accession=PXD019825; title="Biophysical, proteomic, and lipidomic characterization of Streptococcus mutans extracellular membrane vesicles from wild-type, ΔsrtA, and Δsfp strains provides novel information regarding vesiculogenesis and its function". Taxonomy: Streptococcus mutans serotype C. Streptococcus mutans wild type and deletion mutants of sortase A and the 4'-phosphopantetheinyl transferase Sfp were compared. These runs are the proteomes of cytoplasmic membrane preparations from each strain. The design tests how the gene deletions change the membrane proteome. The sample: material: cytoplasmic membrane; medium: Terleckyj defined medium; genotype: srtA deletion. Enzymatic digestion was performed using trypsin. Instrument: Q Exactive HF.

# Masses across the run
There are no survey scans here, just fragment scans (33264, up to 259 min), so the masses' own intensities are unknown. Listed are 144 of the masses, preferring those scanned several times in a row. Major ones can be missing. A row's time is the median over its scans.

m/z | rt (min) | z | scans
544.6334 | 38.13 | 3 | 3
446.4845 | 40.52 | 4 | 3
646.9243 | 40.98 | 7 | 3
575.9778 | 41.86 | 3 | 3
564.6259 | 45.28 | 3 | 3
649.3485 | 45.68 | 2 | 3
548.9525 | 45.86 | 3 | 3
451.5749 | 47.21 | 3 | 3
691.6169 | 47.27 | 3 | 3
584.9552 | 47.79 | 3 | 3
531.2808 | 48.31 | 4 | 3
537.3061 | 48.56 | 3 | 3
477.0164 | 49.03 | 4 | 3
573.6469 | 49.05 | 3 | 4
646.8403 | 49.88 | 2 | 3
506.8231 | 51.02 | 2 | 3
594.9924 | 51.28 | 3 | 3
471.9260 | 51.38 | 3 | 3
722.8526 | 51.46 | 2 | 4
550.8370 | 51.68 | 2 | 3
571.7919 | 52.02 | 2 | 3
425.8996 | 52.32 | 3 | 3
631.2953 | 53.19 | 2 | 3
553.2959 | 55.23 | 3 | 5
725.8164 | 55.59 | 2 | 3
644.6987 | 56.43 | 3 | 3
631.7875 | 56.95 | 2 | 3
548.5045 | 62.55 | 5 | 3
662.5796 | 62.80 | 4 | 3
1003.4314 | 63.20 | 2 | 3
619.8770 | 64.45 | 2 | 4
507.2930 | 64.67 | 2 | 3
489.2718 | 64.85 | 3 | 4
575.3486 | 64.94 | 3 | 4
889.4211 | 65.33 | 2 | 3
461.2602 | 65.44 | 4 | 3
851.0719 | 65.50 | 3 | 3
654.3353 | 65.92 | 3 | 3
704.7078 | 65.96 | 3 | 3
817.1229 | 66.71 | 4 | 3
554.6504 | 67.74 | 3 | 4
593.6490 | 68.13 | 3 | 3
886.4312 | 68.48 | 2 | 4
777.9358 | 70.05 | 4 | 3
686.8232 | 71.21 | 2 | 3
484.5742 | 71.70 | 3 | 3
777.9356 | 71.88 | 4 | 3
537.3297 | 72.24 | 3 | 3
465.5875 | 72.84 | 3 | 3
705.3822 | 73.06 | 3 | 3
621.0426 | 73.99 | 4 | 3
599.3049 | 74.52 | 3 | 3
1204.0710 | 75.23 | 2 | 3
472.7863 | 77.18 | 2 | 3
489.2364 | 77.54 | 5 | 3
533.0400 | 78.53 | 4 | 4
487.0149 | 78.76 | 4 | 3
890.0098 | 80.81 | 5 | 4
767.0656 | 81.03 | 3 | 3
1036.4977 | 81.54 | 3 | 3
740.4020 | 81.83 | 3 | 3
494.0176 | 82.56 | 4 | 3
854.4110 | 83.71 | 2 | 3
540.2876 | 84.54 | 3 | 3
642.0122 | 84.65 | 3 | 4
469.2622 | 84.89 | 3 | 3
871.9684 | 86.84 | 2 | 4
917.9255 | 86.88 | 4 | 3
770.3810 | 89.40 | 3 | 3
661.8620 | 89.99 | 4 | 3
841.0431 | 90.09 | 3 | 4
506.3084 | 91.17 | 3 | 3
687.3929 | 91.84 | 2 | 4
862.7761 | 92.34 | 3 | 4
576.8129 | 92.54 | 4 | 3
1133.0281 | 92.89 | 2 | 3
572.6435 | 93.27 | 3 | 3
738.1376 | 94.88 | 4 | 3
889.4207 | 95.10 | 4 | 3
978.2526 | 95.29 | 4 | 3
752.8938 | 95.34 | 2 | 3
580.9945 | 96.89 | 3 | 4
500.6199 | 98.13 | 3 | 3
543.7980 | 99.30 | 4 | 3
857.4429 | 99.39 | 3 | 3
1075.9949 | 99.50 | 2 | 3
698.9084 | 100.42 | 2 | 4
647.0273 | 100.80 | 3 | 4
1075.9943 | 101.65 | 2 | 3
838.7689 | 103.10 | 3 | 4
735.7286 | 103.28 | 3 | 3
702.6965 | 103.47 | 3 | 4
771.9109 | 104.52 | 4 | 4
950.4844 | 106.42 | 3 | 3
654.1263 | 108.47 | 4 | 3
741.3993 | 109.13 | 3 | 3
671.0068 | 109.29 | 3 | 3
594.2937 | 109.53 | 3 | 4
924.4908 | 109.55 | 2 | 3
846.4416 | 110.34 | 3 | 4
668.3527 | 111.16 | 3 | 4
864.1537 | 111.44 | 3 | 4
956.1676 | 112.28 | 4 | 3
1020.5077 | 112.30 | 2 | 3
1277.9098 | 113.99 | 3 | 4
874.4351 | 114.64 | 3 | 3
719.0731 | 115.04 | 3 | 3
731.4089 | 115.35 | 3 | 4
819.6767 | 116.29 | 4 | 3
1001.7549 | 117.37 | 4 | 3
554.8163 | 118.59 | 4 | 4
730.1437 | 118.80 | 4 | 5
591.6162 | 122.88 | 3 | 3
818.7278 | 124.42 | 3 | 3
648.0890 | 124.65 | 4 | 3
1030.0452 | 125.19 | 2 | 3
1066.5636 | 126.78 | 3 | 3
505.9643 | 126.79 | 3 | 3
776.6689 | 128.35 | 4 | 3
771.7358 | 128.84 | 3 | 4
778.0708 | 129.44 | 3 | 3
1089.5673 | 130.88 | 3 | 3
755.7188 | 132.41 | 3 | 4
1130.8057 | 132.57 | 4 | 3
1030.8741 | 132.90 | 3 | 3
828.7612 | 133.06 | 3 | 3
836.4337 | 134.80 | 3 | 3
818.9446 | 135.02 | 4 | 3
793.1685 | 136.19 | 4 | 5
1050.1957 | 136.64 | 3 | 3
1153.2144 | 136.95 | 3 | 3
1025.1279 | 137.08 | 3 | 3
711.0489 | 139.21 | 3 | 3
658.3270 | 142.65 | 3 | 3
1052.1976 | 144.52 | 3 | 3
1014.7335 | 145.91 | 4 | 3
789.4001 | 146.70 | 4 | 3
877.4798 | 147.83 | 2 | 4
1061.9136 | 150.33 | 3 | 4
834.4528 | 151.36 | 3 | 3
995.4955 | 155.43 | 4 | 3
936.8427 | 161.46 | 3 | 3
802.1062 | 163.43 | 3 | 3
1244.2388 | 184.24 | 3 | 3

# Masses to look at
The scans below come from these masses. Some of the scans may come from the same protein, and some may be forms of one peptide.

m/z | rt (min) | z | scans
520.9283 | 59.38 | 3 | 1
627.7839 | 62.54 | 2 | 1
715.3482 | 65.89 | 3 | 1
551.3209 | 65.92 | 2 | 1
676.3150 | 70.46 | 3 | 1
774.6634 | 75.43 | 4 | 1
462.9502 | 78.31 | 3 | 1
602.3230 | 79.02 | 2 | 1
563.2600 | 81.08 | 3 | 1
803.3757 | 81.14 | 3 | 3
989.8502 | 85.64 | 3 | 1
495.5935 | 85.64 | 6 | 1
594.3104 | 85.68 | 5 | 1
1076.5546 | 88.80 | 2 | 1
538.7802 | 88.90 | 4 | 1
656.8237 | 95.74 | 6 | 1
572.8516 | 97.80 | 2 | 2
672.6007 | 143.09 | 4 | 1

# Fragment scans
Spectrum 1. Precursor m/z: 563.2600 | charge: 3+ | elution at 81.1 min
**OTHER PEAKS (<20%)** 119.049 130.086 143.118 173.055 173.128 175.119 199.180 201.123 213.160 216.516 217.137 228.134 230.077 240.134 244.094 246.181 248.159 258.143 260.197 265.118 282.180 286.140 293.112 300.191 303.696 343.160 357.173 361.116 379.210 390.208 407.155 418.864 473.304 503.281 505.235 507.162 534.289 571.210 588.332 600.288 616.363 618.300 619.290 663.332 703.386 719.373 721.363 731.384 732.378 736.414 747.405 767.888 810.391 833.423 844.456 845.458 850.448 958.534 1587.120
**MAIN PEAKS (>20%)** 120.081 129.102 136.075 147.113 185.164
Explained peaks:
- y1-H2O, 129.102
- y1-NH3, 130.086
- Y immonium, 136.075
- y1, 147.113
- b2, 173.055
- y2, 246.181
- a3, 258.143
- b3, 286.140
- int(DNI), 343.160
- int(NMD), 361.116
- int(YEN), 407.155
- y4, 473.304
- y5, 588.332
- y6, 719.373
- y7, 833.423
Peptide call: DGLYENYNMDNIVK
Posterior probability: 99%
Other candidates: nothing close
Source protein: ABC transporter permease (IGS65_003815, A0AAX1K4F8)
Looks chimeric with: RNPYSLILLDEVEK [z=3] - b5 618.300, y5 619.290, b6 731.384, y6 732.378, y7 845.458

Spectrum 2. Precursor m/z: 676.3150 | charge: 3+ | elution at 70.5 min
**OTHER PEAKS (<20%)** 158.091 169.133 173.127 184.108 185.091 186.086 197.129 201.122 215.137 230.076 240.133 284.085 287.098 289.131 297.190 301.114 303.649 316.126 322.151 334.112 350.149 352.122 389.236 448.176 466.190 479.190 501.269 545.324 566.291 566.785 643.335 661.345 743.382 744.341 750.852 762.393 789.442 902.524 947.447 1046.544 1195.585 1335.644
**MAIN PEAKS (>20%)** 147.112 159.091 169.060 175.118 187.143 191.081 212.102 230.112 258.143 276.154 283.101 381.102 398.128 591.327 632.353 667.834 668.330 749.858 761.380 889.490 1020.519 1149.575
Explained peaks:
- y1, 147.112
- W immonium, 159.091
- b2-H2O, 169.060
- int(ND), 230.076
- y2-H2O, 258.143
- y2, 276.154
- b3-H2O, 283.101
- b3-NH3, 284.085
- int(GND), 287.098
- b3, 301.114
- int(WE), 316.126
- int(YW-CO), 322.151
- int(YW), 350.149
- y3, 389.236
- b4-H2O, 398.128
- int(YWE), 479.190
- y5, 545.324
- y10-H2O++, 566.291
- y10-NH3++, 566.785
- y6, 632.353
- y11++, 668.330
- y7-H2O, 743.382
- y12++, 749.858
- y8, 889.490
- y9, 1020.519
- y10, 1149.575
- y11, 1335.644
Peptide call: EGNDLYWEMKESGVIEK
Posterior probability: 90%
Other candidates: nothing close
Source protein: ATP synthase subunit beta (atpD, P95789)
Looks chimeric with: GATIGQDASADKILQNDVIKDTNAIK [z=4] - b3 230.112, y6 661.345, y7 789.442, y8 902.524

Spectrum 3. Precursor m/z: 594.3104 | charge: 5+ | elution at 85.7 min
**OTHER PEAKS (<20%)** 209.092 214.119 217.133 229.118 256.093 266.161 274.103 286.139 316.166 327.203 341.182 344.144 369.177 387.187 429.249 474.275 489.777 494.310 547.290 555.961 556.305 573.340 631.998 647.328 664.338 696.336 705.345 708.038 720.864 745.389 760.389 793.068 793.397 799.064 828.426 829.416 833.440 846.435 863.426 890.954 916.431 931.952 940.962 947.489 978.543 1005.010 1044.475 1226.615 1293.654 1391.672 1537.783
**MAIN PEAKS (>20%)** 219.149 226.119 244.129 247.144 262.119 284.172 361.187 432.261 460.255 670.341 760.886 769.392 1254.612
Explained peaks:
- int(NV), 214.119
- a2, 219.149
- int(QP), 226.119
- int(ID), 229.118
- int(DK), 244.129
- b2, 247.144
- int(GDT-H2O), 256.093
- int(FN), 262.119
- y2-H2O, 266.161
- int(GDT), 274.103
- y2, 284.172
- int(LGD), 286.139
- int(PFA), 316.166
- int(NVL), 327.203
- int(DKP), 341.182
- int(DLD), 344.144
- b3, 361.187
- int(LGDT), 387.187
- a4, 432.261
- b4, 460.255
- int(FNVL), 474.275
- y8++, 489.777
- y4, 494.310
- y9++, 547.290
- y14+++, 555.961
- b5, 573.340
- y16+++, 631.998
- y11++, 647.328
- y17+++, 670.341
- y18+++, 708.038
- y12++, 720.864
- b7, 745.389
- y13-H2O++, 760.389
- y13-NH3++, 760.886
- y13++, 769.392
- y21+++, 799.064
- b8-H2O, 828.426
- b8-NH3, 829.416
- y14++, 833.440
- b8, 846.435
- y15++, 890.954
- y16++, 947.489
- y8, 978.543
- y17++, 1005.010
- y11, 1293.654
- y13, 1537.783
Peptide call: VFNVLGDTIDLDKPFAEDAERQPIHK
Posterior probability: 99%
Other candidates: nothing close
Source protein: ATP synthase subunit beta (atpD, P95789)

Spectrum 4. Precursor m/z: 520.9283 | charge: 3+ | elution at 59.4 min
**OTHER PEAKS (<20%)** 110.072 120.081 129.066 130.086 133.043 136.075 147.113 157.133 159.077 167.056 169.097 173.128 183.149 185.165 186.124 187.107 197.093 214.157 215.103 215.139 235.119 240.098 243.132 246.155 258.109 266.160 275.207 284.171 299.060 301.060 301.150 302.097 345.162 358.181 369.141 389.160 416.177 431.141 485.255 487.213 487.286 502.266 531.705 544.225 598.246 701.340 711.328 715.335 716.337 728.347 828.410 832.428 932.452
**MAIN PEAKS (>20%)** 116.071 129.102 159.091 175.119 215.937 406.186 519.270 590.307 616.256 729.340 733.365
Explained peaks: no assignments
Peptide call: unidentified

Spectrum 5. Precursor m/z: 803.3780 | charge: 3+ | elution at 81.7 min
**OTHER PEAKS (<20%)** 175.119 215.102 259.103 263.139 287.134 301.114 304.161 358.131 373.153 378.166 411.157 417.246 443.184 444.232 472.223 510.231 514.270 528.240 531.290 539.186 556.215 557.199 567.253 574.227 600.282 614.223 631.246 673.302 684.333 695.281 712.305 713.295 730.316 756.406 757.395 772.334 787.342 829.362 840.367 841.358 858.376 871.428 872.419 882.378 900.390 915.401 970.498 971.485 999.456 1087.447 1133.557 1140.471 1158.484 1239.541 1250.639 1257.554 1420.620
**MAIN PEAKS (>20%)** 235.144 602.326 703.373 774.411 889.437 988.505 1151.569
Explained peaks: no assignments
Peptide call: unidentified

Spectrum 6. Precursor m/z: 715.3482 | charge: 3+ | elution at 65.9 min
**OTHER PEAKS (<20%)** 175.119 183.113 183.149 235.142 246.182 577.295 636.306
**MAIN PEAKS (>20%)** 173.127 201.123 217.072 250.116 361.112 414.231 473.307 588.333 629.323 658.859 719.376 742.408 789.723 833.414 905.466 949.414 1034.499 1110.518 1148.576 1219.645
Against scan 1, the neutral mass is about 456.26 Da heavier. Shared peaks include that scan's y2, y4, y5, y6 and y7. Shifted by that mass: that scan's b2 to 629.323 (b7 here), b3 to 742.408 (b8 here).
Explained peaks:
- a2, 173.127
- b2-H2O, 183.113
- b2, 201.123
- y2, 246.182
- int(KDGL), 414.231
- y4, 473.307
- y5, 588.333
- b7, 629.323
- y6, 719.376
- b8, 742.408
- y7, 833.414
- b9, 905.466
- b10, 1034.499
- y9, 1110.518
- b11, 1148.576
Peptide call: ISGAKDGLYENYNMDNIVK
Posterior probability: 99%
Other candidates: nothing close
Source protein: ABC transporter permease (IGS65_003815, A0AAX1K4F8)

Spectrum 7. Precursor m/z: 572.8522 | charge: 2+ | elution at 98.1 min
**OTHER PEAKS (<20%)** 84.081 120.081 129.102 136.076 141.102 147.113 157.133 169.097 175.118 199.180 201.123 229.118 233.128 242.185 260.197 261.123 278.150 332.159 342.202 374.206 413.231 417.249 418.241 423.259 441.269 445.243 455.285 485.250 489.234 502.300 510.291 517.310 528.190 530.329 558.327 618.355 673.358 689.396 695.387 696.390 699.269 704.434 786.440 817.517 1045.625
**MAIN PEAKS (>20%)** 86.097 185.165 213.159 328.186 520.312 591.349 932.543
Explained peaks:
- K-NH3 immonium, 84.081
- L/I immonium, 86.097
- y1-H2O, 129.102
- Y immonium, 136.076
- int(AP-CO), 141.102
- y1, 147.113
- int(AP), 169.097
- a2, 185.165
- int(ID-CO), 201.123
- b2, 213.159
- int(ID), 229.118
- int(PY-CO), 233.128
- y2-H2O, 242.185
- y2, 260.197
- int(PY), 261.123
- b3, 328.186
- int(APY), 332.159
- int(IDL), 342.202
- int(PYL), 374.206
- y3, 423.259
- b4, 441.269
- int(LAPY), 445.243
- int(IDLL), 455.285
- y4-H2O, 502.300
- y4, 520.312
- y5, 591.349
- y6, 704.434
- y7, 817.517
- y8, 932.543
- y9, 1045.625
Peptide call: VIDLLAPYLK
Posterior probability: 99%
Other candidates: nothing close
Source protein: ATP synthase subunit beta (atpD, P95789)

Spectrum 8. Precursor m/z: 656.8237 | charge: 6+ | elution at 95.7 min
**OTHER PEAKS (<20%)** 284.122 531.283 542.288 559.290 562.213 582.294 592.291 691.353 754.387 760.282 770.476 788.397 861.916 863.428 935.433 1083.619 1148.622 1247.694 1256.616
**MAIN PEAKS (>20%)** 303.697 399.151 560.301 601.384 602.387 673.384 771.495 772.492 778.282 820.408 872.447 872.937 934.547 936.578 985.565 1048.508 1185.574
Explained peaks:
- int(PAD), 284.122
- int(PADD), 399.151
- y4, 531.283
- b6-H2O, 542.288
- b6, 560.301
- int(PADDY), 562.213
- b7, 673.384
- y14++, 788.397
- y7, 820.408
- y16-H2O++, 863.428
- y16++, 872.447
- y8, 935.433
- b10, 985.565
- y9, 1048.508
- b11, 1148.622
- y10, 1185.574
- b12, 1247.694
- y11, 1256.616
Peptide call: KGSVTSIQAIYVPADDYTDPAPATAFAHLDSTTNLER
Posterior probability: 90%
Other candidates: nothing close
Source protein: ATP synthase subunit beta (atpD, P95789)

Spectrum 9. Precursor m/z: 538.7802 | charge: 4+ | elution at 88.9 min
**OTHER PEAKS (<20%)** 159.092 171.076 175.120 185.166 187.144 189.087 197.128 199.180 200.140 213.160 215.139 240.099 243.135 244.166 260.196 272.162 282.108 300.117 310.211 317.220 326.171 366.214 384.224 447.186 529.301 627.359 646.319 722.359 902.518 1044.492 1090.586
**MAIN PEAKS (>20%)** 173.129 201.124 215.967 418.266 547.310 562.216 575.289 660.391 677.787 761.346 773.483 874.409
Explained peaks:
- int(ST-H2O), 171.076
- int(ST), 189.087
- b2, 200.140
- y4-NH3++, 201.124
- int(EI-CO), 215.139
- int(EI), 243.135
- y2, 260.196
- int(TGI), 272.162
- y3, 317.220
- b4-H2O, 366.214
- b4, 384.224
- y4, 418.266
- int(PSFD), 447.186
- y5-H2O, 529.301
- y5, 547.310
- int(PSFDD), 562.216
- b6, 646.319
- y6, 660.391
- b7, 761.346
- y7, 773.483
- y8, 902.518
- b10-H2O, 1044.492
- y10, 1090.586
Peptide call: KAPSFDDLSTSTEILETGIK
Posterior probability: 99%
Other candidates: nothing close
Source protein: ATP synthase subunit beta (atpD, P95789)

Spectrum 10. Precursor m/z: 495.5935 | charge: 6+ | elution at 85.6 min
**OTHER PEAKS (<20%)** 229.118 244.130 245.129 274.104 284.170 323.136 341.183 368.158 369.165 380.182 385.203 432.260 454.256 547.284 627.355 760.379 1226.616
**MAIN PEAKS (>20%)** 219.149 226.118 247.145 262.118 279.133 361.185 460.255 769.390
Explained peaks:
- a2, 219.149
- int(QP), 226.118
- int(ID), 229.118
- int(DK), 244.130
- int(PF), 245.129
- b2, 247.145
- int(FN), 262.118
- int(GDT), 274.104
- y2, 284.170
- int(DKP), 341.183
- b3, 361.185
- int(VLGD), 385.203
- a4, 432.260
- y7++, 454.256
- b4, 460.255
- y9++, 547.284
- y13-H2O++, 760.379
- y13++, 769.390
Peptide call: VFNVLGDTIDLDKPFAEDAERQPIHK via the M+1 peak
Posterior probability: 90%
Other candidates: nothing close
Source protein: ATP synthase subunit beta (atpD, P95789)

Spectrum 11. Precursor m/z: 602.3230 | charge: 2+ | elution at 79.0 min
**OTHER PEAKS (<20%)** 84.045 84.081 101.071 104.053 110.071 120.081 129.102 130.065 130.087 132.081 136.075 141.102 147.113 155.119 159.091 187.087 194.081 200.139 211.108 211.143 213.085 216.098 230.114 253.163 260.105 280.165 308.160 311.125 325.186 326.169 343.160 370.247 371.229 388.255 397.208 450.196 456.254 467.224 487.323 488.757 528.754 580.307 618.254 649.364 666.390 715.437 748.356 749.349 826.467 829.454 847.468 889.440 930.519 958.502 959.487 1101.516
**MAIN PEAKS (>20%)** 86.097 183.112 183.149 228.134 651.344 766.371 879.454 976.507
Explained peaks:
- E-H2O immonium, 84.045
- L/I immonium, 86.097
- Y immonium, 136.075
- int(PI-CO), 183.149
- a2, 200.139
- b2-NH3, 211.108
- int(PI), 211.143
- b2, 228.134
- b3-NH3, 308.160
- y2, 311.125
- b3, 325.186
- int(PID), 326.169
- int(PIDA), 397.208
- y3-NH3, 450.196
- int(DALR), 456.254
- y3, 467.224
- y8++, 488.757
- y4, 580.307
- y5, 651.344
- int(PIDALR), 666.390
- y6-H2O, 748.356
- y6-NH3, 749.349
- y6, 766.371
- y7, 879.454
- y8-H2O, 958.502
- y8-NH3, 959.487
- y8, 976.507
Peptide call: LNPIDALRYE
Posterior probability: 99%
Other candidates: nothing close
Source protein: ABC transporter permease (IGS65_003815, A0AAX1K4F8)
Looks chimeric with: MQTQEAWSQIDVQLK [z=3] - y1 147.113, b2 260.105, y3 388.255, y4 487.323, b5 618.254, y6 715.437, y8 930.519

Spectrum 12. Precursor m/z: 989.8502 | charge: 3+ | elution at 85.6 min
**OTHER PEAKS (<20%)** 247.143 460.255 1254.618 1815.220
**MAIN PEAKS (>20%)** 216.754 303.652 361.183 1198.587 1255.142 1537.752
The same neutral mass as scan 3, in a different charge state and at about the same time. Shared peaks include that scan's b2, b3, b4 and y13.
Explained peaks:
- b2, 247.143
- b3, 361.183
- b4, 460.255
- y22++, 1254.618
- y13, 1537.752
Peptide call: VFNVLGDTIDLDKPFAEDAERQPIHK
Posterior probability: 60%
Other candidates: nothing close
Source protein: ATP synthase subunit beta (atpD, P95789), if the peptide is right

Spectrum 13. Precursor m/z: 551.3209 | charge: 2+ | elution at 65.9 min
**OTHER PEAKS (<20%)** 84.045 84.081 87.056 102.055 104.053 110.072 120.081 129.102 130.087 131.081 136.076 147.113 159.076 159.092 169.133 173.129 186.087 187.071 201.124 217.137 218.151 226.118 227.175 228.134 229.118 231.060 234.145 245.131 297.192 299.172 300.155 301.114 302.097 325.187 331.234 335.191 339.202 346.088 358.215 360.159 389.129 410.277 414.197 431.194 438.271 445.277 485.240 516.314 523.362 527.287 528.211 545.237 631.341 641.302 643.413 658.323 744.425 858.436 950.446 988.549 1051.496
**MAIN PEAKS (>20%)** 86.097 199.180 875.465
Explained peaks:
- K-NH3 immonium, 84.081
- L/I immonium, 86.097
- N immonium, 87.056
- M immonium, 104.053
- y1-H2O, 129.102
- y1-NH3, 130.087
- y1, 147.113
- int(DA-CO), 159.076
- int(AN), 186.087
- int(DA), 187.071
- a2, 199.180
- y2-NH3, 201.124
- int(IM-CO), 217.137
- y2, 218.151
- b2, 227.175
- int(NL), 228.134
- int(LD), 229.118
- int(IM), 245.131
- int(ANL), 299.172
- int(LDA), 300.155
- int(DAN), 301.114
- y3, 331.234
- b3, 358.215
- int(MLD), 360.159
- int(LDAN), 414.197
- int(MLDA), 431.194
- y4, 445.277
- y5, 516.314
- y6, 631.341
- y7, 744.425
- y8-NH3, 858.436
- y8, 875.465
- y9, 988.549
Peptide call: IIMLDANLAK
Posterior probability: 99%
Other candidates: nothing close
Source protein: ABC transporter permease (IGS65_003815, A0AAX1K4F8)

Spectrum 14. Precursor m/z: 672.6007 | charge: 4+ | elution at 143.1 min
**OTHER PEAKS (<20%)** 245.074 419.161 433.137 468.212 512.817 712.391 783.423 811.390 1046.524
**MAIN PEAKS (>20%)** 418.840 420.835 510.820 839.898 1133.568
Explained peaks:
- int(GMDE), 433.137
- b4-H2O, 468.212
- b6, 712.391
- b7, 783.423
- y14++, 811.390
- y15++, 839.898
- y10, 1133.568
Peptide call: ELQDIIAILGMDELSDEEKTLVGR
Posterior probability: 60%
Other candidates: nothing close
Source protein: ATP synthase subunit beta (atpD, P95789), if the peptide is right

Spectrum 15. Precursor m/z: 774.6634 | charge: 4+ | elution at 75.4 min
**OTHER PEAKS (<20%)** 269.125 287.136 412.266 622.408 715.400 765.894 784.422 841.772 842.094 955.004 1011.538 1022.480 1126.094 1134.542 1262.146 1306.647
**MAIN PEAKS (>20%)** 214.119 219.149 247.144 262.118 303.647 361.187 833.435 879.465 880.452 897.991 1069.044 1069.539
Relative to scan 3, the neutral mass is about 128.11 Da heavier. Shared peaks include scan 3's b2 and b3. Moved by the same mass, divided by the ion's charge: that scan's y4 to 622.408 (y5 here), y13++ to 833.435 (y14++ here), y15++ to 955.004 (y16++ here), y16++ to 1011.538 (y17++ here), y17++ to 1069.044 (y18++ here).
Explained peaks:
- int(NV), 214.119
- a2, 219.149
- b2, 247.144
- int(FN), 262.118
- b3, 361.187
- y3, 412.266
- y5, 622.408
- y20+++, 784.422
- y14++, 833.435
- y22+++, 841.772
- y23+++, 879.465
- y16++, 955.004
- y17++, 1011.538
- b19-NH3++, 1022.480
- y18++, 1069.044
- y18++ isotope, 1069.539
- y22++, 1262.146
Peptide call: VFNVLGDTIDLDKPFAEDAERQPIHKK
Posterior probability: 90%
Other candidates: nothing close
Source protein: ATP synthase subunit beta (atpD, P95789)

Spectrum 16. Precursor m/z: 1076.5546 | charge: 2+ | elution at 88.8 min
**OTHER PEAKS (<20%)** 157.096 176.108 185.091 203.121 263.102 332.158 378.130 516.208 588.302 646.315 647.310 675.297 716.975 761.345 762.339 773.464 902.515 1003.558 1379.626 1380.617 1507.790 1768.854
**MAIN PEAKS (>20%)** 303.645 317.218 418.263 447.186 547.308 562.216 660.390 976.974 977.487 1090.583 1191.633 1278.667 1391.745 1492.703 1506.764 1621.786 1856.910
The same neutral mass as scan 9, in a different charge state and at about the same time. Shared peaks include that scan's b6, b7, y3, y4, y5, y6, y8 and y10.
Explained peaks:
- int(PS-CO), 157.096
- int(PS), 185.091
- int(FD), 263.102
- y3, 317.218
- int(PSF), 332.158
- y4, 418.263
- int(PSFD), 447.186
- y5, 547.308
- b6, 646.315
- y6, 660.390
- int(PSFDDL), 675.297
- b7, 761.345
- y7, 773.464
- y8, 902.515
- y18++, 976.974
- y9, 1003.558
- y10, 1090.583
- y11, 1191.633
- y12, 1278.667
- b13, 1379.626
- y13, 1391.745
- b14, 1492.703
- y14, 1506.764
- y15, 1621.786
- y16, 1768.854
Peptide call: KAPSFDDLSTSTEILETGIK
Posterior probability: 99%
Other candidates: nothing close
Source protein: ATP synthase subunit beta (atpD, P95789)

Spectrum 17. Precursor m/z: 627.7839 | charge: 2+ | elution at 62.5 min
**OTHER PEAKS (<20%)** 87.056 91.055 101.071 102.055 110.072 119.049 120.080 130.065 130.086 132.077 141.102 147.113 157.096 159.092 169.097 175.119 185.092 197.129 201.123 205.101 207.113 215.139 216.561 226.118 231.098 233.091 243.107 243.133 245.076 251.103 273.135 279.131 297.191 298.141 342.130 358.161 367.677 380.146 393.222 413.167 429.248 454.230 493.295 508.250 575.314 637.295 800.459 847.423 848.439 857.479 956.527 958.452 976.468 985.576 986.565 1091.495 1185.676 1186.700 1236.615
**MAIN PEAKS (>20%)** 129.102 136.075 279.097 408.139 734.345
Explained peaks:
- E immonium, 102.055
- F immonium, 120.080
- Y immonium, 136.075
- y1, 175.119
- int(EL-CO), 215.139
- int(EL), 243.133
- int(DE), 245.076
- a2, 251.103
- b2, 279.097
- int(PED), 342.130
- int(DEL), 358.161
- y6++, 367.677
- a3, 380.146
- y3, 393.222
- b3, 408.139
- int(PEDA), 413.167
- y4, 508.250
- y5, 637.295
- y6, 734.345
- y7, 847.423
- y8-H2O, 958.452
- y8, 976.468
- y9, 1091.495
Peptide call: YDELPEDAFR
Posterior probability: 99%
Other candidates: nothing close
Source protein: ATP synthase subunit beta (atpD, P95789)

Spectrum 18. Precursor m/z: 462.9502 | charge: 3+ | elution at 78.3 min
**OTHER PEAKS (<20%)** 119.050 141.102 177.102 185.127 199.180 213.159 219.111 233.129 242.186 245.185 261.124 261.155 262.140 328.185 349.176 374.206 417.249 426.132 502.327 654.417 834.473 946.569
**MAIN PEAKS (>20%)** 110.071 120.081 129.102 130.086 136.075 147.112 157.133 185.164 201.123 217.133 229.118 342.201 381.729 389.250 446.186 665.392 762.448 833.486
Relative to scan 7, the neutral mass is about 242.14 Da heavier. Shared peaks include scan 7's b2, b3 and y1. Moved by the same mass: scan 7's y2 to 502.327 (y5 here), y3 to 665.392 (y6 here), y4 to 762.448 (y7 here), y5 to 833.486 (y8 here), y6 to 946.569 (y9 here).
Explained peaks:
- y1-H2O, 129.102
- y1-NH3, 130.086
- Y immonium, 136.075
- y1, 147.112
- int(LA-CO), 157.133
- int(LA), 185.127
- a2, 185.164
- int(ID-CO), 201.123
- b2, 213.159
- int(ID), 229.118
- int(PY-CO), 233.129
- int(LK), 242.186
- int(PY), 261.124
- y3, 261.155
- b3, 328.185
- int(IDL), 342.201
- int(PYL), 374.206
- y7++, 381.729
- y4, 389.250
- y8++, 417.249
- y5, 502.327
- y6, 665.392
- y7, 762.448
- y8, 833.486
- y9, 946.569
Peptide call: VIDLLAPYLKGGK
Posterior probability: 99%
Other candidates: nothing close
Source protein: ATP synthase subunit beta (atpD, P95789)

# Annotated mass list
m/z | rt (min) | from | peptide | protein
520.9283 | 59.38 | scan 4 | no label | -
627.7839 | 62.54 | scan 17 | YDELPEDAFR | atpD
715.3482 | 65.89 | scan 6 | ISGAKDGLYENYNMDNIVK | ABC transporter permease (A0AAX1K4F8)
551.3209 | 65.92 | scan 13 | IIMLDANLAK | ABC transporter permease (A0AAX1K4F8)
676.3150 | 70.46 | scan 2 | EGNDLYWEMKESGVIEK | atpD
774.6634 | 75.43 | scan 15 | VFNVLGDTIDLDKPFAEDAERQPIHKK | atpD
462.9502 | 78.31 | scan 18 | VIDLLAPYLKGGK | atpD
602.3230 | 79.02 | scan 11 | LNPIDALRYE | ABC transporter permease (A0AAX1K4F8)
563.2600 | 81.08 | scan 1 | DGLYENYNMDNIVK | ABC transporter permease (A0AAX1K4F8)
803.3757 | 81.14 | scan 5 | no label | -
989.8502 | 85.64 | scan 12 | VFNVLGDTIDLDKPFAEDAERQPIHK (uncertain) | atpD, if the peptide is right
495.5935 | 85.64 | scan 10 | VFNVLGDTIDLDKPFAEDAERQPIHK via the M+1 peak | atpD
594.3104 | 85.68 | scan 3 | VFNVLGDTIDLDKPFAEDAERQPIHK | atpD
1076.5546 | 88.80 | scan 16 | KAPSFDDLSTSTEILETGIK | atpD
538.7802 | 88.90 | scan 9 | KAPSFDDLSTSTEILETGIK | atpD
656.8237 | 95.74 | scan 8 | KGSVTSIQAIYVPADDYTDPAPATAFAHLDSTTNLER | atpD
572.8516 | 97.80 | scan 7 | VIDLLAPYLK | atpD
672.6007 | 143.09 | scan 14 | ELQDIIAILGMDELSDEEKTLVGR (uncertain) | atpD, if the peptide is right

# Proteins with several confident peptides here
- Scans 1, 6, 11 and 13: 4 peptides of ABC transporter permease (IGS65_003815, A0AAX1K4F8). These scans cover residues 161-170, 258-276 and 405-414 of its 414 residues.
- Scans 2, 3, 7, 8, 9, 10, 15, 16, 17 and 18: 8 peptides of ATP synthase subunit beta (atpD, P95789). These scans cover residues 92-150, 191-207, 294-330 and 442-451 of its 468 residues. Scans 12 and 14 may belong here too.